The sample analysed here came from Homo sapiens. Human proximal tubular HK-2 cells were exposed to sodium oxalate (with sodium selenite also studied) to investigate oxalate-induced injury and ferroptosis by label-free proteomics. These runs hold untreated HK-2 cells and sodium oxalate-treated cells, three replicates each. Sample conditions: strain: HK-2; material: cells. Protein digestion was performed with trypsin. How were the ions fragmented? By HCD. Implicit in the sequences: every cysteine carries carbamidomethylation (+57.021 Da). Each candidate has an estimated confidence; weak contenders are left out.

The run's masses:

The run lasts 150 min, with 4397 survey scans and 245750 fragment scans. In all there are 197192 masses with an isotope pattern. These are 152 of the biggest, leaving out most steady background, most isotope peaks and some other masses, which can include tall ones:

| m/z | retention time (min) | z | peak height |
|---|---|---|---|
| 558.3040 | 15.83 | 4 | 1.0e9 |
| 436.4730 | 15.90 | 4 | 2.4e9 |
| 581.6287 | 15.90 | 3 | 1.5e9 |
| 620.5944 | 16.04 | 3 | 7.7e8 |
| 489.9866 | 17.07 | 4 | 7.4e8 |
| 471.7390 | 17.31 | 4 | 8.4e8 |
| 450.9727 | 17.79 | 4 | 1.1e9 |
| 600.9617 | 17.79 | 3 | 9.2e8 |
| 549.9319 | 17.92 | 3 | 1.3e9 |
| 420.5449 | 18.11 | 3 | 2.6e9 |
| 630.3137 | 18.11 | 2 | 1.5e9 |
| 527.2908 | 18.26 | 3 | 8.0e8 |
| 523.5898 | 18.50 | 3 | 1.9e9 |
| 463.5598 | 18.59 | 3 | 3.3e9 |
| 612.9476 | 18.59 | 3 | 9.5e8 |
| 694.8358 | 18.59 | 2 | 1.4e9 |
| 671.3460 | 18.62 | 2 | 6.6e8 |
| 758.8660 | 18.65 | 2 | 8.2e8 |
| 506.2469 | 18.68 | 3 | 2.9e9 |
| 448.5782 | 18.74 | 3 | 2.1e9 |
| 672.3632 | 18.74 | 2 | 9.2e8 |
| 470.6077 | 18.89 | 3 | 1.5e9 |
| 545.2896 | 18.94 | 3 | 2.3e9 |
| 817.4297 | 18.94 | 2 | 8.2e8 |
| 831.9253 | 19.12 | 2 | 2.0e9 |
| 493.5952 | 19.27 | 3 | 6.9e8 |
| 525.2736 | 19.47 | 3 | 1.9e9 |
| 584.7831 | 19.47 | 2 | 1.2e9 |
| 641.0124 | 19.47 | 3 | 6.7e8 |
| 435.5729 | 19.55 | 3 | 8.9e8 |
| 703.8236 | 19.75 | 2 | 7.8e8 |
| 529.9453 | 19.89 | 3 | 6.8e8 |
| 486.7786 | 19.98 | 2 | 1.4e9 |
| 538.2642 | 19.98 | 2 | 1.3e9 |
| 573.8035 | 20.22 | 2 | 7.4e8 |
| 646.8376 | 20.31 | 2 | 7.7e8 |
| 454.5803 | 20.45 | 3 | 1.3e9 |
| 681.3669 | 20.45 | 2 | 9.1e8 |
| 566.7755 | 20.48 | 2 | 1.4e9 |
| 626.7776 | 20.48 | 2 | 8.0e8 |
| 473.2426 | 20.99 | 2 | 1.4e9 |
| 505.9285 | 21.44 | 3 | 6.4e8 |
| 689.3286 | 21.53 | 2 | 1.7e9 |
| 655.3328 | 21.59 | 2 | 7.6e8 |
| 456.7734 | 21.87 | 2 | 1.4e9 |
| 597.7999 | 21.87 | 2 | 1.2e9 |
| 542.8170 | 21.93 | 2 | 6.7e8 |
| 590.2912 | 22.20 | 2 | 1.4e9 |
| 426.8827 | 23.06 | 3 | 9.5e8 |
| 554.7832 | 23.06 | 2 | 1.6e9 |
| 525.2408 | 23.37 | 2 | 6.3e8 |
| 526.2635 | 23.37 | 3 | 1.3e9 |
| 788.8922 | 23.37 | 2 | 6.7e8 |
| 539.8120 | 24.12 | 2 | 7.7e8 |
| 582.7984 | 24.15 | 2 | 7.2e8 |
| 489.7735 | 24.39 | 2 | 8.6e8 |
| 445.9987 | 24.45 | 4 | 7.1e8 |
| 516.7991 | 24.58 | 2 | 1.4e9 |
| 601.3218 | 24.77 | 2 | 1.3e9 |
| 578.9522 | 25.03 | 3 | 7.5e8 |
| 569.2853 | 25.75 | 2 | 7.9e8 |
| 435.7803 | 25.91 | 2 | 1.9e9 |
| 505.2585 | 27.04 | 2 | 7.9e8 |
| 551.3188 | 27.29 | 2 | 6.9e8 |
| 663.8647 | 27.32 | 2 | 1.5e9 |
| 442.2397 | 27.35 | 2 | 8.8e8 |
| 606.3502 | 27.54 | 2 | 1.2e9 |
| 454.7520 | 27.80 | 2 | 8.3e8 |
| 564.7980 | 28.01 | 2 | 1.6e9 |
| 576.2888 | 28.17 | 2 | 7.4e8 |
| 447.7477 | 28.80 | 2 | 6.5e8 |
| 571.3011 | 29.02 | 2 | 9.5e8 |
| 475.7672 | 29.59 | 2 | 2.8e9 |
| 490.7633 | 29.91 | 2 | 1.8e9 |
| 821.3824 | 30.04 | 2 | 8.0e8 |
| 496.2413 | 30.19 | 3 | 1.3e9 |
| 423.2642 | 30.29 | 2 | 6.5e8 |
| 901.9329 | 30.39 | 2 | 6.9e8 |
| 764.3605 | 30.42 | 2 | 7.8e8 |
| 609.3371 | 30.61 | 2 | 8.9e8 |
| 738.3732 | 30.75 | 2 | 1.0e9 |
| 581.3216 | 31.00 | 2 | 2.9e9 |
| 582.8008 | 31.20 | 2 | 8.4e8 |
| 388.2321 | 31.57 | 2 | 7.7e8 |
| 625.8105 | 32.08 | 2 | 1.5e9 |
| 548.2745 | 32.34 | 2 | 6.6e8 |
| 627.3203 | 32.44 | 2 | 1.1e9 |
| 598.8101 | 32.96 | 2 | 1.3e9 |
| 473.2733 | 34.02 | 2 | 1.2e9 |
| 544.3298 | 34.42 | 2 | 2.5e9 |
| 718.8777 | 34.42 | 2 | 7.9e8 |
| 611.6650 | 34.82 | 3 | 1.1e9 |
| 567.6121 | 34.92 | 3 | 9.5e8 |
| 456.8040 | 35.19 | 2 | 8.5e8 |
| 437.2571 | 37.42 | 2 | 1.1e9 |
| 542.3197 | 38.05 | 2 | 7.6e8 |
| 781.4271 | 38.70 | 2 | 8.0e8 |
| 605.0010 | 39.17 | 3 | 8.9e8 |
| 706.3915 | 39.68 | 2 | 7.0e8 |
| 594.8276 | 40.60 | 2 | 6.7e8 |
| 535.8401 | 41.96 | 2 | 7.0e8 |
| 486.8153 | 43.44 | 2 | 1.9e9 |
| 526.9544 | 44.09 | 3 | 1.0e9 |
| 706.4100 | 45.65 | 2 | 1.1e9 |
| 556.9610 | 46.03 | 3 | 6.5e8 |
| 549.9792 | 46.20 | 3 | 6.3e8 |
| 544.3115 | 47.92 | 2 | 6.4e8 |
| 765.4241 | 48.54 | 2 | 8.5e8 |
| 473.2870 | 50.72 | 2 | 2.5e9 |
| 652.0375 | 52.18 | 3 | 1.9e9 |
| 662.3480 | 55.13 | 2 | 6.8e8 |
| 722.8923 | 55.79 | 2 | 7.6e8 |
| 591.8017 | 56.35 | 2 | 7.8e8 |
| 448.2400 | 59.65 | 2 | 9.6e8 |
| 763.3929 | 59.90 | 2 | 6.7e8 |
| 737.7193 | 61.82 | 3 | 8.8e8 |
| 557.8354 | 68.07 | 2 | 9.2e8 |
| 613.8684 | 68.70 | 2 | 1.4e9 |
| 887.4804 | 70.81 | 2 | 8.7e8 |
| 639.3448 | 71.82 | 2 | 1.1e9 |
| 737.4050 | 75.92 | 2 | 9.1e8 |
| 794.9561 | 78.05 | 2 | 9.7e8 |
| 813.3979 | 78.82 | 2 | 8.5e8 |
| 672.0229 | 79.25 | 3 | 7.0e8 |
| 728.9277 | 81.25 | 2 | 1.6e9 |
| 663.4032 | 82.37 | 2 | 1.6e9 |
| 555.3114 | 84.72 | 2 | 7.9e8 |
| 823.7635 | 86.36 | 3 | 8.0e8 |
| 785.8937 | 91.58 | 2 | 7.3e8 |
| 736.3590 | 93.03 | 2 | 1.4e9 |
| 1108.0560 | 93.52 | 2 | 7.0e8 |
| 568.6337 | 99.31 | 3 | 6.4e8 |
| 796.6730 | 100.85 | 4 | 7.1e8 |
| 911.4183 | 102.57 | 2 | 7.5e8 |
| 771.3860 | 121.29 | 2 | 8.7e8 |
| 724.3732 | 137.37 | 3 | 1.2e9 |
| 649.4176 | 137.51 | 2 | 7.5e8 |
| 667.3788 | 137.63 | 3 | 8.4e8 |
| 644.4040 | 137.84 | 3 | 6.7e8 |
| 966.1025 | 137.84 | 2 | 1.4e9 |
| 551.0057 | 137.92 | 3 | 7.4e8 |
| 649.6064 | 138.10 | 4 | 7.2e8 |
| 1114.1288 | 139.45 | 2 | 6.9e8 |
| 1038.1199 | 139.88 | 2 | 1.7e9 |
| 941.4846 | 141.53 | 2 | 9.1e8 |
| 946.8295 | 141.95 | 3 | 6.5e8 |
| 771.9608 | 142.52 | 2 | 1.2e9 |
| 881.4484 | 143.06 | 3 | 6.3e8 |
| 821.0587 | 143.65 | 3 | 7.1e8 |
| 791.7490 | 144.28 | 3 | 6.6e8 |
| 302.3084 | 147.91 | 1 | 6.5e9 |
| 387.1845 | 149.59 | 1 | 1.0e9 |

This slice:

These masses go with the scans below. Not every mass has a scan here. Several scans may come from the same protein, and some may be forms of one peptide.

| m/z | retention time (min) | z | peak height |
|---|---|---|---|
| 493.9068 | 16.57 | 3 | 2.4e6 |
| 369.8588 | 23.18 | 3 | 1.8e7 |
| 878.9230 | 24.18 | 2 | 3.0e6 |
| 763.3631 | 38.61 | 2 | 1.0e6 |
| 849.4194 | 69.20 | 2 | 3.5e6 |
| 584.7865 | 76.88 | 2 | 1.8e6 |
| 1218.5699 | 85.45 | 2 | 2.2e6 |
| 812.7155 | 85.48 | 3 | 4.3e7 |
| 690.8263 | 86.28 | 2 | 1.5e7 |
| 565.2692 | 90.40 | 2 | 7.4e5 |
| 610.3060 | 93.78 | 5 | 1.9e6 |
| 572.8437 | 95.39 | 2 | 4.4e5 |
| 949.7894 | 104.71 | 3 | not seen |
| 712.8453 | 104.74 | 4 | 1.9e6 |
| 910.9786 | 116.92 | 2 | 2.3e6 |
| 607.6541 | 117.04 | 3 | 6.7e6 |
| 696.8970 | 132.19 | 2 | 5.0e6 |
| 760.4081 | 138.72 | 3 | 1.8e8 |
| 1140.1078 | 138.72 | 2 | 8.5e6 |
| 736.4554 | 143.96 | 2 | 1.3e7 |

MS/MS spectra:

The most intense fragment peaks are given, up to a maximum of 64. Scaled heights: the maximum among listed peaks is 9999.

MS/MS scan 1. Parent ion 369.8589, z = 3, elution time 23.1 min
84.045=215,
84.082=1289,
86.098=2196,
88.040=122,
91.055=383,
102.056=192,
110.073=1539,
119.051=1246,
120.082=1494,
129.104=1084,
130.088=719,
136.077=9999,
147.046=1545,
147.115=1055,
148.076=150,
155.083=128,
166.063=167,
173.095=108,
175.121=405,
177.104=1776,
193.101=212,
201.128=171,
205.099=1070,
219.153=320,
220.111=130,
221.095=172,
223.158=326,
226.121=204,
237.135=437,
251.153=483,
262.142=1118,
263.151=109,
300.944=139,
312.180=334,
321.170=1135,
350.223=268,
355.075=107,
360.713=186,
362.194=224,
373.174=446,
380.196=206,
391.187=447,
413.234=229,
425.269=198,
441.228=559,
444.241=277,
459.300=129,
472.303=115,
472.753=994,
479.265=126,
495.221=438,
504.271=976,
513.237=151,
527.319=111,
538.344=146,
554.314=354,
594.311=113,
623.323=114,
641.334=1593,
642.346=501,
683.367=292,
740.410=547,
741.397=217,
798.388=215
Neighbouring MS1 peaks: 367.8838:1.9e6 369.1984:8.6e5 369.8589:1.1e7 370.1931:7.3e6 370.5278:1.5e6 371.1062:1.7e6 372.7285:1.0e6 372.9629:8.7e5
Ions assigned: {"y1 +K": 147.115, "y2 +D": 262.142, "y3 +E": 391.187, "y4 +I": 504.271, "y5 +H": 641.334, "y5^2": 321.170, "y6 +V": 740.410, "y7^2 +F": 444.241, "y8^2 +G": 472.753, "b2 +YG": 221.095, "y1-H2O": 129.104, "y1-NH3": 130.088, "y3-H2O": 373.174, "y5-H2O": 623.323, "y6-NH3^2": 362.194, "a2": 193.101, "int(GF-CO)": 177.104, "int(GF)": 205.099, "int(HI-CO)": 223.158, "int(VH)": 237.135, "int(HI)": 251.153, "int(VHI)": 350.223, "int(HIE)": 380.196, "int(GFVH)": 441.228, "int(VHIE)": 479.265, "immonium E-H2O": 84.045, "immonium K-NH3": 84.082, "immonium L/I": 86.098, "immonium D": 88.040, "immonium E": 102.056, "immonium H": 110.073, "immonium F": 120.082, "immonium Y": 136.077}
Likeliest peptide: YGFVHIEDK 99%

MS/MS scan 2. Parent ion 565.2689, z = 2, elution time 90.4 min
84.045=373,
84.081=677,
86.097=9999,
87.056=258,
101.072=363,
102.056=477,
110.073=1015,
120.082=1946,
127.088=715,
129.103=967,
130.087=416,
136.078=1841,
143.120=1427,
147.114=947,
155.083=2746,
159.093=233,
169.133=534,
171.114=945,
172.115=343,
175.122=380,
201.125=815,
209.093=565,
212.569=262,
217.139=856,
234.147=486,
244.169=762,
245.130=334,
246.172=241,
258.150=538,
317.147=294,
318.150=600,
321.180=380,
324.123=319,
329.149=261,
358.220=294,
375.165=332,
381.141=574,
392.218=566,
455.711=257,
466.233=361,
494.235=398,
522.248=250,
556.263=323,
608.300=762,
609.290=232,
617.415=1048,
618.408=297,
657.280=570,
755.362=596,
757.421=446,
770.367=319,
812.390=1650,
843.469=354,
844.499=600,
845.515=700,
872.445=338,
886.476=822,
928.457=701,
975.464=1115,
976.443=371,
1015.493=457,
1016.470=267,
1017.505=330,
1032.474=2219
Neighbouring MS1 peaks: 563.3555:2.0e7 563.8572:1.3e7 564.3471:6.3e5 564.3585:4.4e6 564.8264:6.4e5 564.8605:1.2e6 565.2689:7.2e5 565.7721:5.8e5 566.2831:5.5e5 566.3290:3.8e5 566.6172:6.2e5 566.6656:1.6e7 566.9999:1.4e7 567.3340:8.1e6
Ions assigned: {"y1 +K": 147.114, "y2 +S": 234.147, "y3 +S": 321.180, "y4 +A": 392.218, "y6 +SE": 608.300, "y7 +F": 755.362, "y8 +G": 812.390, "y9 +Y": 975.464, "y10 +G": 1032.474, "b2 +PG": 155.083, "b3 +Y": 318.150, "b4 +G": 375.165, "b5 +F": 522.248, "y1-H2O": 129.103, "y1-NH3": 130.087, "a2": 127.088, "parent-H2O^2": 556.263, "immonium E-H2O": 84.045, "immonium K-NH3": 84.081, "immonium E": 102.056, "immonium F": 120.082, "immonium Y": 136.078}
Likeliest peptide: PGYGFSEASSK 99%

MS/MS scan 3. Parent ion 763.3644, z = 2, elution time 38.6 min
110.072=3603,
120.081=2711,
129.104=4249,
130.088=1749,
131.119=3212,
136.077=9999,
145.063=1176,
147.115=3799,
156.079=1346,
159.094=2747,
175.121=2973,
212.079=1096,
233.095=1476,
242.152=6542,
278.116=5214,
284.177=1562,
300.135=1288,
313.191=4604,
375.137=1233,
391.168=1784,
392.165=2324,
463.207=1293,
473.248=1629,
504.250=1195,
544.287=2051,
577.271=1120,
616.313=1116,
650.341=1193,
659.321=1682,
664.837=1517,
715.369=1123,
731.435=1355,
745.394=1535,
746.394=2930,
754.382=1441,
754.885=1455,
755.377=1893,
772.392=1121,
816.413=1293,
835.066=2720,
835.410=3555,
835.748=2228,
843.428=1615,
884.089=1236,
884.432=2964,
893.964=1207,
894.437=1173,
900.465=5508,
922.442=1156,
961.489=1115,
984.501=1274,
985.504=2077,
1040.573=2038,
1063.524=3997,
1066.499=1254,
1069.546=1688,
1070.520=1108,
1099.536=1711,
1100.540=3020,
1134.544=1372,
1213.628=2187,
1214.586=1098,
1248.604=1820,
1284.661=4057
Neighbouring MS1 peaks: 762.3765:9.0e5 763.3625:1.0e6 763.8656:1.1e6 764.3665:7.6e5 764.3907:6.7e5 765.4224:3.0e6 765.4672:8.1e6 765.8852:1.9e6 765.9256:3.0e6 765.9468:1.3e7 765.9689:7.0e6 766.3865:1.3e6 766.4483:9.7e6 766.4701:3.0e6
Ions assigned: {"y1 +K": 147.115, "y3 +YY": 473.248, "y4 +A": 544.287, "y5 +D": 659.321, "y6 +L": 772.392, "y7 +A": 843.428, "y8 +G": 900.465, "y9 +Y": 1063.524, "y10 +A": 1134.544, "y11 +N": 1248.604, "b2 +YN": 278.116, "b3 +N": 392.165, "b4 +A": 463.207, "y1-H2O": 129.104, "y1-NH3": 130.088, "y6-H2O": 754.382, "y6-NH3": 755.377, "b3-NH3": 375.137, "int(GAL)": 242.152, "int(NNA)": 300.135, "immonium Y": 136.077}
Likeliest peptide: YNNAYGALDAYYK 99%

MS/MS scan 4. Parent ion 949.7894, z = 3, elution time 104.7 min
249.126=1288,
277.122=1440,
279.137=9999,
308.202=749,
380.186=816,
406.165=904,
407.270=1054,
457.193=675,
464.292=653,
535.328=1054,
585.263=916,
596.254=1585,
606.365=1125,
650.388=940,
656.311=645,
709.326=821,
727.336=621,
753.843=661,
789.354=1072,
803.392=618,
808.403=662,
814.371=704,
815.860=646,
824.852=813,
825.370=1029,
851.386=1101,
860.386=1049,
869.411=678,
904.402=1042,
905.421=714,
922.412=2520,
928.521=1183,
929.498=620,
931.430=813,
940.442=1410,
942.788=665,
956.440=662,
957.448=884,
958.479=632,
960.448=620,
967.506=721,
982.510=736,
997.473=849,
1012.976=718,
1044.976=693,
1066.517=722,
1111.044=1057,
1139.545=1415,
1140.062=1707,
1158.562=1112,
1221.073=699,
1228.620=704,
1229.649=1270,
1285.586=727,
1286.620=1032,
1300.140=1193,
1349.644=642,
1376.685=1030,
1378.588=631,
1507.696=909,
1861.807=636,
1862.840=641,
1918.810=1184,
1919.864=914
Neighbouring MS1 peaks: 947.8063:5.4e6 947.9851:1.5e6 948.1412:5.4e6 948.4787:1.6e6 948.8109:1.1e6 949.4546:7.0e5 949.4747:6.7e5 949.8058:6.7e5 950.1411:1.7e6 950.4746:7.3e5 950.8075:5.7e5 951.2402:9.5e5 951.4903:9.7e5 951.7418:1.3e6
Ions assigned: {"y15^2": 956.440, "y16^2 +I": 1012.976, "y18^2 +PV": 1111.044, "y19^2 +G": 1139.545, "y20^2 +Y": 1221.073, "y21^2 +E": 1285.586, "b2 +FE": 277.122, "b3 +E": 406.165, "y11-H2O": 1376.685, "y13-NH3^2": 803.392, "a2": 249.126}
Likeliest peptide: FEEYGPVIECDIVKDYAFVHMER selected as M+1 80%

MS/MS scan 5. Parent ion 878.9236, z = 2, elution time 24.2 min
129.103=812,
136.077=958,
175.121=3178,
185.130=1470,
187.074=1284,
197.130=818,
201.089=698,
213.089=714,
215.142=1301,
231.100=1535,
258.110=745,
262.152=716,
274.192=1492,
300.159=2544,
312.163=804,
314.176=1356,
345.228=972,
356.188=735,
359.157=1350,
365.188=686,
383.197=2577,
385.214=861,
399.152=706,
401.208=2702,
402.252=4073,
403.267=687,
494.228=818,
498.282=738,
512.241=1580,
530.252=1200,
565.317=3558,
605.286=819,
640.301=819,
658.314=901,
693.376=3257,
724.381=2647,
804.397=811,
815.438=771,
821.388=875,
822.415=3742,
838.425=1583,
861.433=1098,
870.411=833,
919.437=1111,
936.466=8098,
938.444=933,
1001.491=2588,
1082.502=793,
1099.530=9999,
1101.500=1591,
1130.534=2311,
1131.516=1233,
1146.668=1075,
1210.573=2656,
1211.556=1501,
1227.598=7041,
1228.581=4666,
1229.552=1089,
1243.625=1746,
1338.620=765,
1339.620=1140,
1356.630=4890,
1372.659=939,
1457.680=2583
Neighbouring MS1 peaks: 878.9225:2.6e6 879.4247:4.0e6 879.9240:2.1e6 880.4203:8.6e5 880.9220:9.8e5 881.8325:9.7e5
Ions assigned: {"y1 +R": 175.121, "y2 +V": 274.192, "y3 +A": 345.228, "y4 +G": 402.252, "y5 +Y": 565.317, "y6 +Q": 693.376, "y7 +E": 822.415, "y8 +N": 936.466, "y9 +Y": 1099.530, "y10 +Q": 1227.598, "y11 +E": 1356.630, "y12 +T": 1457.680, "b2 +AD": 187.074, "b3 +L": 300.159, "b4 +T": 401.208, "b5 +E": 530.252, "b6 +Q": 658.314, "b7 +Y": 821.388, "y8-NH3": 919.437, "y9-NH3": 1082.502, "y10-NH3": 1210.573, "y10-H2O^2": 605.286, "y11-H2O": 1338.620, "y11-NH3": 1339.620, "b4-H2O": 383.197, "b5-H2O": 512.241, "b6-H2O": 640.301, "parent-NH3^2": 870.411, "int(LT-H2O)": 197.130, "int(TE-H2O)": 213.089, "int(LT)": 215.142, "int(TE)": 231.100, "int(EQ)": 258.110, "immonium Y": 136.077}
Likeliest peptide: ADLTEQYNEQYGAVR 99%

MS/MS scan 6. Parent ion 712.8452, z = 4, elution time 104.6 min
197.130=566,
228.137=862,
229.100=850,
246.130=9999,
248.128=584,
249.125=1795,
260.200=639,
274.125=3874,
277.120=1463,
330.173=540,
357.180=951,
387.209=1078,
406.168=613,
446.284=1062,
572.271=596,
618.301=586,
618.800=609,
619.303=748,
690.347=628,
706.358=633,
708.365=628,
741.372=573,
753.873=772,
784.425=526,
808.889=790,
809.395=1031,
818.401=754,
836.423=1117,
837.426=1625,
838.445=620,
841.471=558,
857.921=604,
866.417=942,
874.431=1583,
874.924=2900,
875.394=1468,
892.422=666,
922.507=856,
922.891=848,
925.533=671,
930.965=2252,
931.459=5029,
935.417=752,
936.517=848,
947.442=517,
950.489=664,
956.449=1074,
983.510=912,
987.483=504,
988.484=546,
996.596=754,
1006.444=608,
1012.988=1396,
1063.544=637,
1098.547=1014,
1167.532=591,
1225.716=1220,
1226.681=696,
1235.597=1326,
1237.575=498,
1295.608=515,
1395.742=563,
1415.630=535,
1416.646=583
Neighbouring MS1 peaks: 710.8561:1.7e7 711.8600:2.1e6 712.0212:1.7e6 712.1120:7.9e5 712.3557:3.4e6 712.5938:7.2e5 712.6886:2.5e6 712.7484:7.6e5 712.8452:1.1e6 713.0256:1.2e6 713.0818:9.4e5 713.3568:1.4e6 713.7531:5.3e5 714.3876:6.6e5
Ions assigned: {"y4": 572.271, "y6 +FV": 818.401, "y9 +DYA": 1167.532, "y10 +K": 1295.608, "y15^2": 956.449, "y16^2 +I": 1012.988, "b2 +FE": 277.120, "b3 +E": 406.168, "y15-H2O^2": 947.442, "b17-NH3^2": 1006.444, "a2": 249.125}
Likeliest peptide: FEEYGPVIECDIVKDYAFVHMER selected as M+2 90%

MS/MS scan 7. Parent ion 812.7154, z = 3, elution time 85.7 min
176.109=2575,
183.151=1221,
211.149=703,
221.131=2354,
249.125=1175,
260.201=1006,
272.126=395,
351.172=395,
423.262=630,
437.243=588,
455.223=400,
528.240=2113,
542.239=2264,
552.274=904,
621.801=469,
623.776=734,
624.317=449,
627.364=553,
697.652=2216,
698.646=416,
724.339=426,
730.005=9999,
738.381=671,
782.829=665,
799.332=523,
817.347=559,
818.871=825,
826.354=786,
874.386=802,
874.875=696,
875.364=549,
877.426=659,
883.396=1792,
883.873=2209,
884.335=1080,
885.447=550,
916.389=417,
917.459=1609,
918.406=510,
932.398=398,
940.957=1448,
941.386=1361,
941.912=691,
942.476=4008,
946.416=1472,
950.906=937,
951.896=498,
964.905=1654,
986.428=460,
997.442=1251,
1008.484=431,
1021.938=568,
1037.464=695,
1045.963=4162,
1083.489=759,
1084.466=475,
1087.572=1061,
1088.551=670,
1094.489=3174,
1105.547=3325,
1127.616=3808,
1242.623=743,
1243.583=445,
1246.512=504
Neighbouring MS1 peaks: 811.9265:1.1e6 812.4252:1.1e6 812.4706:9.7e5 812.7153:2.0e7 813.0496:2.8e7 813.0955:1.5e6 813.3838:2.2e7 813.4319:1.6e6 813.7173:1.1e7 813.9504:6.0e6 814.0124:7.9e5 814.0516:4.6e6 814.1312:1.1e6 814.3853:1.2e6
Ions assigned: {"y2 +LK": 260.201, "y3 +Y": 423.262, "y6 +NSN": 738.381, "y7 +F": 885.447, "y8 +G": 942.476, "y9 +Y": 1105.547, "y10^2 +H": 621.801, "y13^2 +SCF": 818.871, "y16^2 +LED": 997.442, "y17^2 +P": 1045.963, "y17^3": 697.652, "y18^2 +P": 1094.489, "y18^3": 730.005, "b2 +FT": 249.125, "y15-NH3^2": 932.398, "y17-NH3^2": 1037.464, "b16-H2O^2": 941.386, "a2": 221.131, "int(PPLE)": 437.243}
Likeliest peptide: FTPPLEDSCFHYGFNSNYLK 99%

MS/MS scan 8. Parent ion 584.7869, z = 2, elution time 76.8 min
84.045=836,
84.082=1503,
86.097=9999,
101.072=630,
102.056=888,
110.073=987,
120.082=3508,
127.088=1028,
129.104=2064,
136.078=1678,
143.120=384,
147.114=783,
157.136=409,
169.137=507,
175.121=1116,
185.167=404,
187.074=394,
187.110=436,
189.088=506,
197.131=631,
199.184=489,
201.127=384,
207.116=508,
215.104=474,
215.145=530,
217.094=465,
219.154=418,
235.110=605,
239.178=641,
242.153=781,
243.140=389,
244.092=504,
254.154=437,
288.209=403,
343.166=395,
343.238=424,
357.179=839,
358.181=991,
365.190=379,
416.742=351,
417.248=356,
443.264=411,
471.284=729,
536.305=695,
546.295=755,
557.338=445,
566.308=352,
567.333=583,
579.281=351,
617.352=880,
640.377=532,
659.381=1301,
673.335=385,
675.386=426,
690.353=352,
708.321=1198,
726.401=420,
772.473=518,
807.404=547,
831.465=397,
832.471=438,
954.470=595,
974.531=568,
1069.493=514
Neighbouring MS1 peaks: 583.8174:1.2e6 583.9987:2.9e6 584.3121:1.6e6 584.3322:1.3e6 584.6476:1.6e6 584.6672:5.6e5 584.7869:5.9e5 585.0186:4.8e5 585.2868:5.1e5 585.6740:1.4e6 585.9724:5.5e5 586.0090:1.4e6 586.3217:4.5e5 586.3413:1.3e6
Ions assigned: {"y1 +R": 175.121, "y4 +CLM": 579.281, "y5 +E": 708.321, "y6 +V": 807.404, "y7 +F": 954.470, "y8 +D": 1069.493, "b2 +VD": 215.104, "a2": 187.110, "immonium E-H2O": 84.045, "immonium L/I": 86.097, "immonium E": 102.056, "immonium F": 120.082}
Likeliest peptide: VDFVECLMR 70%

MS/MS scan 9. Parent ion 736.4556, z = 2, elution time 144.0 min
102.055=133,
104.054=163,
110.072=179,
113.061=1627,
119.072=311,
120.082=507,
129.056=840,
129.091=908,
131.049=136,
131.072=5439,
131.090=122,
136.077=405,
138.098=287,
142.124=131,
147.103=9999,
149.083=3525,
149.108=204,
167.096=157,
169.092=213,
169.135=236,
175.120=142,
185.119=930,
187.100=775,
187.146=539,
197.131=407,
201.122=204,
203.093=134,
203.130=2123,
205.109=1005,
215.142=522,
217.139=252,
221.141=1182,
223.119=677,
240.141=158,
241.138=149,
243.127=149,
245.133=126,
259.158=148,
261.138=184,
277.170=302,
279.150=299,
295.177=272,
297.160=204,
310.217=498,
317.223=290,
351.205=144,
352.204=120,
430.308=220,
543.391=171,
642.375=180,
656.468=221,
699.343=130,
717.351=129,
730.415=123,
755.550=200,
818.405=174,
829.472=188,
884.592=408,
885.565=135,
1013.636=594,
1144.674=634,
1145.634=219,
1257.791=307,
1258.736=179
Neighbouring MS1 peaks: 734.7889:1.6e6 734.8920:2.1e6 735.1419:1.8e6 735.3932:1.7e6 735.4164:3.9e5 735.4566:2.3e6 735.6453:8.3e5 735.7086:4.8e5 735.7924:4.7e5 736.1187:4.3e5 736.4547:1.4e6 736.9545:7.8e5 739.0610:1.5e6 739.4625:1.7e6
Ions assigned: {"y3 +GLK": 317.223, "y4 +L": 430.308, "y5 +L": 543.391, "y6 +L": 656.468, "y7 +V": 755.550, "y8 +E": 884.592, "y9 +E": 1013.636, "y10 +M": 1144.674, "b2 +LT": 215.142, "b6": 717.351, "b2-H2O": 197.131, "b3-H2O": 310.217, "b6-H2O": 699.343, "a2": 187.146, "immonium E": 102.055, "immonium M": 104.054}
Likeliest peptide: LTLMEEVLLLGLK 90%

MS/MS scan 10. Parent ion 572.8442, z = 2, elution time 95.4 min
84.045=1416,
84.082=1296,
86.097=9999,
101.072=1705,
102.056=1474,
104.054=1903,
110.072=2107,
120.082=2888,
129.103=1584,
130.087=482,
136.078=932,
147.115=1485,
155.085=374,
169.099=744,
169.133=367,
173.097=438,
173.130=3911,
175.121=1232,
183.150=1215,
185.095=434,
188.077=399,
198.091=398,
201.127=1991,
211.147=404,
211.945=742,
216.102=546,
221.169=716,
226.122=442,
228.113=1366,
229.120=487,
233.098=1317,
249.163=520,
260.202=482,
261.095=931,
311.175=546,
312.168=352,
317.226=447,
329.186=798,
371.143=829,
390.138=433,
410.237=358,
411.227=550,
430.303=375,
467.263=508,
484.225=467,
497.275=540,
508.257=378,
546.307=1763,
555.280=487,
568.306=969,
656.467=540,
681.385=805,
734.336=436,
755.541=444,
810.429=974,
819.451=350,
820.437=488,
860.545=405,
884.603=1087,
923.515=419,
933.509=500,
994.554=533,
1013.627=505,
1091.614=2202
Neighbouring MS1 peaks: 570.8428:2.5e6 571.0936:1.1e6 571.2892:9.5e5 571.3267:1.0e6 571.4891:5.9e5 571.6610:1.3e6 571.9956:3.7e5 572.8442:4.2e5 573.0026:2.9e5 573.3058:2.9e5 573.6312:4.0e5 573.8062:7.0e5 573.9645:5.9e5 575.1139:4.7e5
Relative to scan 9, the neutral mass is about 327.22 Da lighter. Shared peaks include scan 9's y3, y4, y6, y7, y8 and y9. Shifted by that mass: scan 9's b6 to 390.138 (b3 here).
Ions assigned: {"y1 +K": 147.115, "y2 +L": 260.202, "y3 +G": 317.226, "y4 +L": 430.303, "y6 +LL": 656.467, "y7 +V": 755.541, "y8 +E": 884.603, "y9 +E": 1013.627, "b2 +ME": 261.095, "b3 +E": 390.138, "y1-H2O": 129.103, "y1-NH3": 130.087, "b7-H2O": 810.429, "a2": 233.098, "immonium E-H2O": 84.045, "immonium K-NH3": 84.082, "immonium L/I": 86.097, "immonium E": 102.056, "immonium M": 104.054}
Likeliest peptide: MEEVLLLGLK 90%

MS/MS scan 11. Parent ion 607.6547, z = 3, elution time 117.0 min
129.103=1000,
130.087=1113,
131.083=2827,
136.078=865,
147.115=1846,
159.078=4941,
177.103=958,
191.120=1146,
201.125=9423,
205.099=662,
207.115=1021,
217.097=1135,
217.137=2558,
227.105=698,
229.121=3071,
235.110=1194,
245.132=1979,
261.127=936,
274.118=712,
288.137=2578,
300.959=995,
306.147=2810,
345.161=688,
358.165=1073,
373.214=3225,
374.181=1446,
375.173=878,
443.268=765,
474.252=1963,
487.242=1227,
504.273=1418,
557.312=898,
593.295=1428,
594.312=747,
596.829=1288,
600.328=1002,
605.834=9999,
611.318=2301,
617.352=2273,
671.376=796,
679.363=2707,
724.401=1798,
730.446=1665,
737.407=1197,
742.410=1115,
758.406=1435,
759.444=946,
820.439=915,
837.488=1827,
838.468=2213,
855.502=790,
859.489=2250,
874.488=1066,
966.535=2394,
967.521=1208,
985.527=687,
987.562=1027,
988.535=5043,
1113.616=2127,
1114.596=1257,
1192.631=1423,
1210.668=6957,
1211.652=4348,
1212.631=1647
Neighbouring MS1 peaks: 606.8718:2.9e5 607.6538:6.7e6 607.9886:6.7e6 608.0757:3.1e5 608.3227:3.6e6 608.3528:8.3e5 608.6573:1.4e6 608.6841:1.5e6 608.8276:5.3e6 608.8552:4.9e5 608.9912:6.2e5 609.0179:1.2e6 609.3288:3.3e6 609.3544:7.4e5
Ions assigned: {"y1 +K": 147.115, "y3 +PE": 373.214, "y4 +T": 474.252, "y5 +H": 611.318, "y6 +L": 724.401, "y7 +L": 837.488, "y8 +E": 966.535, "y9 +F": 1113.616, "y9^2": 557.312, "y10 +P": 1210.668, "y10^2": 605.834, "y11^2 +F": 679.363, "y13^2 +SA": 758.406, "b2 +TG": 159.078, "b3 +F": 306.147, "y1-H2O": 129.103, "y1-NH3": 130.087, "y4-NH3^2": 229.121, "y5-H2O": 593.295, "y10-H2O": 1192.631, "y10-H2O^2": 596.829, "b3-H2O": 288.137, "b4-H2O": 375.173, "a2": 131.083, "int(GF-CO)": 177.103, "int(GF)": 205.099, "int(FS-CO)": 207.115, "int(FP-CO)": 217.137, "int(PE)": 227.105, "int(FS)": 235.110, "int(FP)": 245.132, "int(PFELLH)": 737.407}
Likeliest peptide: TGFSAFPFELLHTPEK 99%

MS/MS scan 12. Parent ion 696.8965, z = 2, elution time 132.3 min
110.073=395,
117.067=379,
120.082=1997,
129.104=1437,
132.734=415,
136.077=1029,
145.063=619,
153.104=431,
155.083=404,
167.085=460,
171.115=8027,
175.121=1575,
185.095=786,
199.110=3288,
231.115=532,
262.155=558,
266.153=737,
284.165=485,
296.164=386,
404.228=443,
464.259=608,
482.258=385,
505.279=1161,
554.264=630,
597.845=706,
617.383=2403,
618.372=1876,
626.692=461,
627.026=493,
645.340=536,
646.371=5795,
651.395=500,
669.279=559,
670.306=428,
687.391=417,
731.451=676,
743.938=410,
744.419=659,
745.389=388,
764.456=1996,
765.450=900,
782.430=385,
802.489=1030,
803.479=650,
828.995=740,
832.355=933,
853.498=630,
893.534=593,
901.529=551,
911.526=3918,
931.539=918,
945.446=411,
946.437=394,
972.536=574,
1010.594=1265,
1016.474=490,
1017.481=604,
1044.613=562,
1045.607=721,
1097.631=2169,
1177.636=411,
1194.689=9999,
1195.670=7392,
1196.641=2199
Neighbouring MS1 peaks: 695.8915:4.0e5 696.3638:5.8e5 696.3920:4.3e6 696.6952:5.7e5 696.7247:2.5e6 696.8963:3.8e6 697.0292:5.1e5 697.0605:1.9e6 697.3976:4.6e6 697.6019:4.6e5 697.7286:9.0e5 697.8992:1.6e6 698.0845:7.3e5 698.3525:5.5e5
Ions assigned: {"y1 +R": 175.121, "y5": 617.383, "y6 +F": 764.456, "y7 +F": 911.526, "y8 +V": 1010.594, "y9 +S": 1097.631, "y10 +P": 1194.689, "y10^2": 597.845, "y11^2 +P": 646.371, "b2 +TP": 199.110, "b3 +P": 296.164, "b9": 972.536, "b5-H2O": 464.259, "a2": 171.115, "int(PS-H2O)": 167.085, "int(PS)": 185.095, "int(PSV-H2O)": 266.153, "int(PSV)": 284.165, "immonium F": 120.082}
Likeliest peptide: TPPSVFFPVFVR 99%

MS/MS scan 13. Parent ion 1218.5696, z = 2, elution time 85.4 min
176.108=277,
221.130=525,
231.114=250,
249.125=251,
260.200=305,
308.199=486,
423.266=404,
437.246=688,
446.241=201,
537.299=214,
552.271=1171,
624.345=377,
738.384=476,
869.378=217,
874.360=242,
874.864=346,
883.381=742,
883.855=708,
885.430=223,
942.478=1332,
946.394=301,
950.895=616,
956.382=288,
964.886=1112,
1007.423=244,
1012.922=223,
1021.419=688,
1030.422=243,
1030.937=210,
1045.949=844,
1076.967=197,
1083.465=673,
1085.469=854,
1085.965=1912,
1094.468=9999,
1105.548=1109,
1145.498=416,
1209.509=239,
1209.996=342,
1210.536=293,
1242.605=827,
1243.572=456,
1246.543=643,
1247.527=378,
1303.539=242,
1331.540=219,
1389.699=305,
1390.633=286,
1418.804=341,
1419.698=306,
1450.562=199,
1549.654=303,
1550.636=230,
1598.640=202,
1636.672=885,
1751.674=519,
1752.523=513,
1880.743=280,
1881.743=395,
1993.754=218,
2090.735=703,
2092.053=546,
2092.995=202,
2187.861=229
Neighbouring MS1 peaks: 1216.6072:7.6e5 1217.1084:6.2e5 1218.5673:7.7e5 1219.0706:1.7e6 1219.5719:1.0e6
The same neutral mass as scan 7, at another charge and at about the same time. Recurring here: that scan's b2, y2, y3, y6, y7, y8, y9 and y17^2.
Ions assigned: {"y2 +LK": 260.200, "y3 +Y": 423.266, "y4 +N": 537.299, "y5 +S": 624.345, "y6 +N": 738.384, "y7 +F": 885.430, "y8 +G": 942.478, "y9 +Y": 1105.548, "y10 +H": 1242.605, "y17^2": 1045.949, "b2 +FT": 249.125, "b17^2": 1007.423, "b19^2 +YL": 1145.498, "y18-H2O^2": 1085.469, "y18-NH3^2": 1085.965, "b2-H2O": 231.114, "a2": 221.130, "int(PPL)": 308.199, "int(PPLE)": 437.246, "int(PPLED)": 552.271}
Likeliest peptide: FTPPLEDSCFHYGFNSNYLK 99%

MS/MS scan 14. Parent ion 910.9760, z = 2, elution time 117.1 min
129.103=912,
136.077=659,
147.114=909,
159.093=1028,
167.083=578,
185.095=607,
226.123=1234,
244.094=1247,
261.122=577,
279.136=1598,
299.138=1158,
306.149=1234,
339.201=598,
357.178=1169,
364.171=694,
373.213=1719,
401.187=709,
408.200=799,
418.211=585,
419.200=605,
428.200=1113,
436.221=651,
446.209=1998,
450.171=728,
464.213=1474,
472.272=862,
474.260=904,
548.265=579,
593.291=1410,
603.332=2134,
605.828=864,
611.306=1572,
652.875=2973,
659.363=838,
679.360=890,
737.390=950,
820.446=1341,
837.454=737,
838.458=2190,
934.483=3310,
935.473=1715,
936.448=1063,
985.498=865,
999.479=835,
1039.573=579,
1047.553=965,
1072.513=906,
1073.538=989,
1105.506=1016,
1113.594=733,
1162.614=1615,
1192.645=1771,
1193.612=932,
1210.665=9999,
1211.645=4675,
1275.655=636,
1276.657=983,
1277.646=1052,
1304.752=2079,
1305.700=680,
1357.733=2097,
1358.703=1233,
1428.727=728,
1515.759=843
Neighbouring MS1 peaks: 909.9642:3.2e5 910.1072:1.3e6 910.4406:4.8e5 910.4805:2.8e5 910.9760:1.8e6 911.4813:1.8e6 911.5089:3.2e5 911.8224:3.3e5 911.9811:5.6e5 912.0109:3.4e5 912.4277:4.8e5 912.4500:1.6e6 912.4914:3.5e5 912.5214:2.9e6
Same neutral mass as scan 11, in a different charge state and at about the same time. Recurring here: that scan's y1, y3, y4, y5, y9, y10, y10^2 and y11^2.
Ions assigned: {"y1 +K": 147.114, "y3 +PE": 373.213, "y4 +T": 474.260, "y5 +H": 611.306, "y9": 1113.594, "y10 +P": 1210.665, "y10^2": 605.828, "y11 +F": 1357.733, "y11^2": 679.360, "y12 +A": 1428.727, "y13 +S": 1515.759, "b3 +TGF": 306.149, "b5 +SA": 464.213, "y1-H2O": 129.103, "y7-NH3": 820.446, "y10-H2O": 1192.645, "y10-NH3": 1193.612, "b5-H2O": 446.209, "a5": 436.221}
Likeliest peptide: TGFSAFPFELLHTPEK 99%

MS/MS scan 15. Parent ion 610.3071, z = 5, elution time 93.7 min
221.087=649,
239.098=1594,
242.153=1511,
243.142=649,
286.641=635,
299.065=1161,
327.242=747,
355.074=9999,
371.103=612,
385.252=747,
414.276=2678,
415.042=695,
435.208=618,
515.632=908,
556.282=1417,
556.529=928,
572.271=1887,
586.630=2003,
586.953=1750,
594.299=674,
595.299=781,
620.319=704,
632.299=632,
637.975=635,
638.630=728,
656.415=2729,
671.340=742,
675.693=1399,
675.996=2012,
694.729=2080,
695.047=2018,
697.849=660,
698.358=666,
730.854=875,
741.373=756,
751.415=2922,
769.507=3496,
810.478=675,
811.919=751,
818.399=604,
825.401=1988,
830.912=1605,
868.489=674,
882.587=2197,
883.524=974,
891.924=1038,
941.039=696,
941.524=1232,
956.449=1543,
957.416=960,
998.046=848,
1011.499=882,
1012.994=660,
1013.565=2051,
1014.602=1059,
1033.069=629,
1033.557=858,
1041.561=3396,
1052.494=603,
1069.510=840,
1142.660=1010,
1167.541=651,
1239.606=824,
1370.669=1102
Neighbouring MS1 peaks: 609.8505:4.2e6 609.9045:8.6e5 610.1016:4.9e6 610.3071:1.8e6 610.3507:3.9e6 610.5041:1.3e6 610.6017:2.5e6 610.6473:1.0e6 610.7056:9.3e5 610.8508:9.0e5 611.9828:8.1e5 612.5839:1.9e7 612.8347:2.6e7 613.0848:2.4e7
Ions assigned: {"y3 +MER": 435.208, "y4 +H": 572.271, "y4^2": 286.641, "y5 +V": 671.340, "y6 +F": 818.399, "y8 +YA": 1052.494, "y9 +D": 1167.541, "y11^2 +VK": 697.849, "y13^2 +DI": 811.919, "y14^2 +C": 891.924, "y15^2 +E": 956.449, "y15^3": 637.975, "y16^2 +I": 1012.994, "b21^3": 825.401}
Likeliest peptide: AKFEEYGPVIECDIVKDYAFVHMER selected as M+2 90%

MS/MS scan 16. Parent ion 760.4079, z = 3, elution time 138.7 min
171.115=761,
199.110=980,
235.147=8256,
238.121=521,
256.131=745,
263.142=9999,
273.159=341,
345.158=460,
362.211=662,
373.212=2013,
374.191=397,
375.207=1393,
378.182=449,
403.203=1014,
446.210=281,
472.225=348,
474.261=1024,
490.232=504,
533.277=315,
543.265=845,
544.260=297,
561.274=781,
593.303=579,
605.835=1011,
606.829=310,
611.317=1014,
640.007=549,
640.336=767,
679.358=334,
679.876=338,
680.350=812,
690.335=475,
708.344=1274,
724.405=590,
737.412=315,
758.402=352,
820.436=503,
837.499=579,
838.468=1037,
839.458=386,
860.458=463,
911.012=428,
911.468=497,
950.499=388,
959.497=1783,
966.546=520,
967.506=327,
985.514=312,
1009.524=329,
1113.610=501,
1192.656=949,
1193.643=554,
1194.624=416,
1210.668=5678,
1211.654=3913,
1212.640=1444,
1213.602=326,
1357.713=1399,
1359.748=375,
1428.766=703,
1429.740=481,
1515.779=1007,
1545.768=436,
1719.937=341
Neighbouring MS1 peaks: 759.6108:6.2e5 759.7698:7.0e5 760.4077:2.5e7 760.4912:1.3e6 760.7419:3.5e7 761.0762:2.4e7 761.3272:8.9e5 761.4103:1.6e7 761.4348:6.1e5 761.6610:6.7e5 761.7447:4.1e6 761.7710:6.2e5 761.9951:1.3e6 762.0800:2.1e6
Against scan 11, the neutral mass is about 458.26 Da heavier. The peaks in common include that scan's y6, y7, y8, y9, y10, y10^2, y11^2 and y13^2.
Ions assigned: {"y3 +PEK": 373.212, "y4 +T": 474.261, "y5 +H": 611.317, "y6 +L": 724.405, "y7 +L": 837.499, "y8 +E": 966.546, "y9 +F": 1113.610, "y10 +P": 1210.668, "y10^2": 605.835, "y11 +F": 1357.713, "y11^2": 679.358, "y12 +A": 1428.766, "y13 +S": 1515.779, "y13^2": 758.402, "y15^2 +GF": 860.458, "y17^2 +PT": 959.497, "y17^3": 640.007, "b2 +VY": 263.142, "b3 +V": 362.211, "y5-H2O": 593.303, "y10-H2O": 1192.656, "y10-NH3": 1193.643, "y17-H2O^2": 950.499, "a2": 235.147, "int(PT-CO)": 171.115, "int(PT)": 199.110, "int(PTG-H2O)": 238.121, "int(PTG)": 256.131, "int(PTGF)": 403.203, "int(PTGFS)": 490.232, "int(PTGFSA)": 561.274, "y17^3 iso1": 640.336}
Likeliest peptide: VYVPTGFSAFPFELLHTPEK 99%

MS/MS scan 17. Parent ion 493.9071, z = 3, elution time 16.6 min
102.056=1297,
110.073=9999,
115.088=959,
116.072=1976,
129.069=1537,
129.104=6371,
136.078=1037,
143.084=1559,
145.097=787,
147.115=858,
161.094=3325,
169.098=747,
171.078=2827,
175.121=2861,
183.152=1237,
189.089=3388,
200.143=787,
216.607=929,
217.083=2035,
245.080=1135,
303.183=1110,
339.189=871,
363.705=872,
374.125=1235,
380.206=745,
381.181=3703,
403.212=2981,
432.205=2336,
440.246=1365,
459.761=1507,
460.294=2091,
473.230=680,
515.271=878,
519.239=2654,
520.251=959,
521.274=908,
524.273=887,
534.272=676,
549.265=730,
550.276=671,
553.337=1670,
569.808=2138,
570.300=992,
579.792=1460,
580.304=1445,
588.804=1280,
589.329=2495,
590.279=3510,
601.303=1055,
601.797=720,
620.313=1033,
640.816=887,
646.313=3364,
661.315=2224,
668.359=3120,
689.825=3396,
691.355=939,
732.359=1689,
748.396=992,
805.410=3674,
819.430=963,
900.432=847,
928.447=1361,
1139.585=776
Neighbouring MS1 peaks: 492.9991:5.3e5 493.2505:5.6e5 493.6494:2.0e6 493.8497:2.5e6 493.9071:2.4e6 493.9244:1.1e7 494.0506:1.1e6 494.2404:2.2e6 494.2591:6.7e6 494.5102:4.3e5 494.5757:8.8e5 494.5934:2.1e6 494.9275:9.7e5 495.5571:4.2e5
Ions assigned: {"y1 +R": 175.121, "y2 +Q": 303.183, "y3 +H": 440.246, "y4 +L": 553.337, "y5 +D": 668.359, "y6 +H": 805.410, "y6^2": 403.212, "y7^2 +I": 459.761, "y8^2 +E": 524.273, "y9^2 +E": 588.804, "y10^2 +D": 646.313, "y11^2 +S": 689.825, "b2 +TS": 189.089, "y8-H2O^2": 515.271, "y9-H2O^2": 579.792, "b2-H2O": 171.078, "a2": 161.094, "int(DEE)": 374.125, "immonium E": 102.056, "immonium H": 110.073}
Likeliest peptide: TSDEEIHDLHQR 99%

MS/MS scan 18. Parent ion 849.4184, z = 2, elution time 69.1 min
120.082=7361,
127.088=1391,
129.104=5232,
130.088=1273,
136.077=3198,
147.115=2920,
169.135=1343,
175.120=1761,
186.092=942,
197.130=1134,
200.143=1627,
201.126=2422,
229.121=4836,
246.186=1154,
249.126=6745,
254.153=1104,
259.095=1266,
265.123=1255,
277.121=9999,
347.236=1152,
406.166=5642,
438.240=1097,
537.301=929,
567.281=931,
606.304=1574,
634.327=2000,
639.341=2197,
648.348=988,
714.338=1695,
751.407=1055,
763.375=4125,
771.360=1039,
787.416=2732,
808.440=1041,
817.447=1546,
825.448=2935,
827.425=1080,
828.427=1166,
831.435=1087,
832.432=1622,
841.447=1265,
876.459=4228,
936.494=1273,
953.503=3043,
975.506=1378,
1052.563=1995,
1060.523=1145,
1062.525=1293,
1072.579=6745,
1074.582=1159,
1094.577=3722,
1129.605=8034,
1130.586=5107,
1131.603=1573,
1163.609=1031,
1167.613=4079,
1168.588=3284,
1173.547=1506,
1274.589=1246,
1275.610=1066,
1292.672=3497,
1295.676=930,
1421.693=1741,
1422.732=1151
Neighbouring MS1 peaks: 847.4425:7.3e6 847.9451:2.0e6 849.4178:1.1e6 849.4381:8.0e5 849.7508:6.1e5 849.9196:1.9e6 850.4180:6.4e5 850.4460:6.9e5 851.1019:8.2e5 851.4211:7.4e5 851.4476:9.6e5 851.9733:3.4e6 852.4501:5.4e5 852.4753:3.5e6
Ions assigned: {"y1 +K": 147.115, "y2 +V": 246.186, "y5 +CDI": 634.327, "y6 +E": 763.375, "y7 +I": 876.459, "y9 +PV": 1072.579, "y10 +G": 1129.605, "y11 +Y": 1292.672, "b2 +FE": 277.121, "b3 +E": 406.166, "y1-H2O": 129.104, "y1-NH3": 130.088, "a2": 249.126, "int(PV-CO)": 169.135, "int(PV)": 197.130, "int(DI-CO)": 201.126, "int(DI)": 229.121, "int(GPV)": 254.153, "int(EE)": 259.095, "immonium F": 120.082, "immonium Y": 136.077}
Likeliest peptide: FEEYGPVIECDIVK 99%

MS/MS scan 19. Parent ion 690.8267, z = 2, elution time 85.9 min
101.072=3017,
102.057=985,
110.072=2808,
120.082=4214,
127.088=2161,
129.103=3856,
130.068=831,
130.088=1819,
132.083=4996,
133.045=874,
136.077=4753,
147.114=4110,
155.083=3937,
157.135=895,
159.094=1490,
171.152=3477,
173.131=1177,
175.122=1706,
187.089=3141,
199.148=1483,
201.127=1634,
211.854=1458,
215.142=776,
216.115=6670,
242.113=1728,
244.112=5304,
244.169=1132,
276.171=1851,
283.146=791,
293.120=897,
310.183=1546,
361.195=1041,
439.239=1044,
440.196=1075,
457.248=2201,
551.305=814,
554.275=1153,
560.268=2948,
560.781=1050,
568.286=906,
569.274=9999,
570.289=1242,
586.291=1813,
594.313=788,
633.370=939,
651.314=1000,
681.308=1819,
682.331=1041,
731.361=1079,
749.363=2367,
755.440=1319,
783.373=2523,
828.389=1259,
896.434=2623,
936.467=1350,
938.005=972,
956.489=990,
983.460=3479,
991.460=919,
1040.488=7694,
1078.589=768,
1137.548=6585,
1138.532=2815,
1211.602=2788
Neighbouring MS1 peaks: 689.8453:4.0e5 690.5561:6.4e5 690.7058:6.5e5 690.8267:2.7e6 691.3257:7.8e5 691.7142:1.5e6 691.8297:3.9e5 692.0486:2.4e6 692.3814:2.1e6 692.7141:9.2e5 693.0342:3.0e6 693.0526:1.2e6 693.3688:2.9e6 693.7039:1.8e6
Ions assigned: {"y1 +K": 147.114, "y2 +Y": 310.183, "y3 +F": 457.248, "y4 +E": 586.291, "y5 +Y": 749.363, "y6 +F": 896.434, "y7 +S": 983.460, "y8 +G": 1040.488, "y9 +P": 1137.548, "y9^2": 569.274, "b2 +GW": 244.112, "y1-H2O": 129.103, "y1-NH3": 130.088, "y3-H2O": 439.239, "y4-H2O": 568.286, "y5-H2O": 731.361, "y6-NH3^2": 440.196, "y9-H2O^2": 560.268, "a2": 216.115, "int(PG-CO)": 127.088, "int(PG)": 155.083, "int(YE)": 293.120, "immonium E": 102.057, "immonium F": 120.082, "immonium Y": 136.077, "immonium W": 159.094}
Likeliest peptide: GWPGSFYEFYK 99%

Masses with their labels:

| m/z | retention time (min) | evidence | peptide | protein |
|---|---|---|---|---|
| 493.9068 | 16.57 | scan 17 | TSDEEIHDLHQR | EPHX1 |
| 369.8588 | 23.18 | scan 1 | YGFVHIEDK | RBM4 (or a close relative) |
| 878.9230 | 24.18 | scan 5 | ADLTEQYNEQYGAVR | RBM4 |
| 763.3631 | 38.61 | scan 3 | YNNAYGALDAYYK | RBM4 |
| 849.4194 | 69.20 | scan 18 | FEEYGPVIECDIVK | RBM4 (or a close relative) |
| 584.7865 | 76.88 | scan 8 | VDFVECLMR (uncertain) | FMNL2 (or a close relative), if the peptide is right |
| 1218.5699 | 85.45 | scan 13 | FTPPLEDSCFHYGFNSNYLK | EPHX1 |
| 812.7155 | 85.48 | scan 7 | FTPPLEDSCFHYGFNSNYLK | EPHX1 |
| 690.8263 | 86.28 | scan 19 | GWPGSFYEFYK | EPHX1 |
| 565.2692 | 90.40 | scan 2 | PGYGFSEASSK | EPHX1 |
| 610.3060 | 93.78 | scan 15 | AKFEEYGPVIECDIVKDYAFVHMER selected as M+2 | RBM4 (or a close relative) |
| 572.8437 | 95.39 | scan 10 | MEEVLLLGLK | GOLPH3 (or a close relative) |
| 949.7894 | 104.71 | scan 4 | FEEYGPVIECDIVKDYAFVHMER selected as M+1 (uncertain) | RBM4 (or a close relative), if the peptide is right |
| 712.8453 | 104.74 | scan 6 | FEEYGPVIECDIVKDYAFVHMER selected as M+2 | RBM4 (or a close relative) |
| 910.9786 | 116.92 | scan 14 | TGFSAFPFELLHTPEK | EPHX1 |
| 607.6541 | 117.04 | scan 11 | TGFSAFPFELLHTPEK | EPHX1 |
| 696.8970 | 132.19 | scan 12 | TPPSVFFPVFVR | FMNL2 (or a close relative) |
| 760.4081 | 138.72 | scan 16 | VYVPTGFSAFPFELLHTPEK | EPHX1 |
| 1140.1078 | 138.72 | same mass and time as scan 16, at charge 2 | VYVPTGFSAFPFELLHTPEK | EPHX1 |
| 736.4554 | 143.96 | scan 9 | LTLMEEVLLLGLK | GOLPH3 (or a close relative) |

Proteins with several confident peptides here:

- Scans 1, 3, 5, 6, 15 and 18: 6 peptides of RNA-binding protein 4 (RBM4, Q9BWF3). These scans cover residues 37-45, 96-120, 184-198 and 211-223 of its 364 residues. 4 of the peptides could also come from a close relative. Scan 4 may belong here too.
- Scans 2, 7, 11, 13, 14, 16, 17 and 19: 6 peptides of Epoxide hydrolase 1 (EPHX1, P07099). These scans cover residues 55-66, 72-91, 149-159, 186-196 and 392-411 of its 455 residues.
- Scans 9 and 10: 2 peptides of Golgi phosphoprotein 3 (GOLPH3, Q9H4A6). These scans cover residues 60-72 of its 298 residues. Each could also come from a close relative.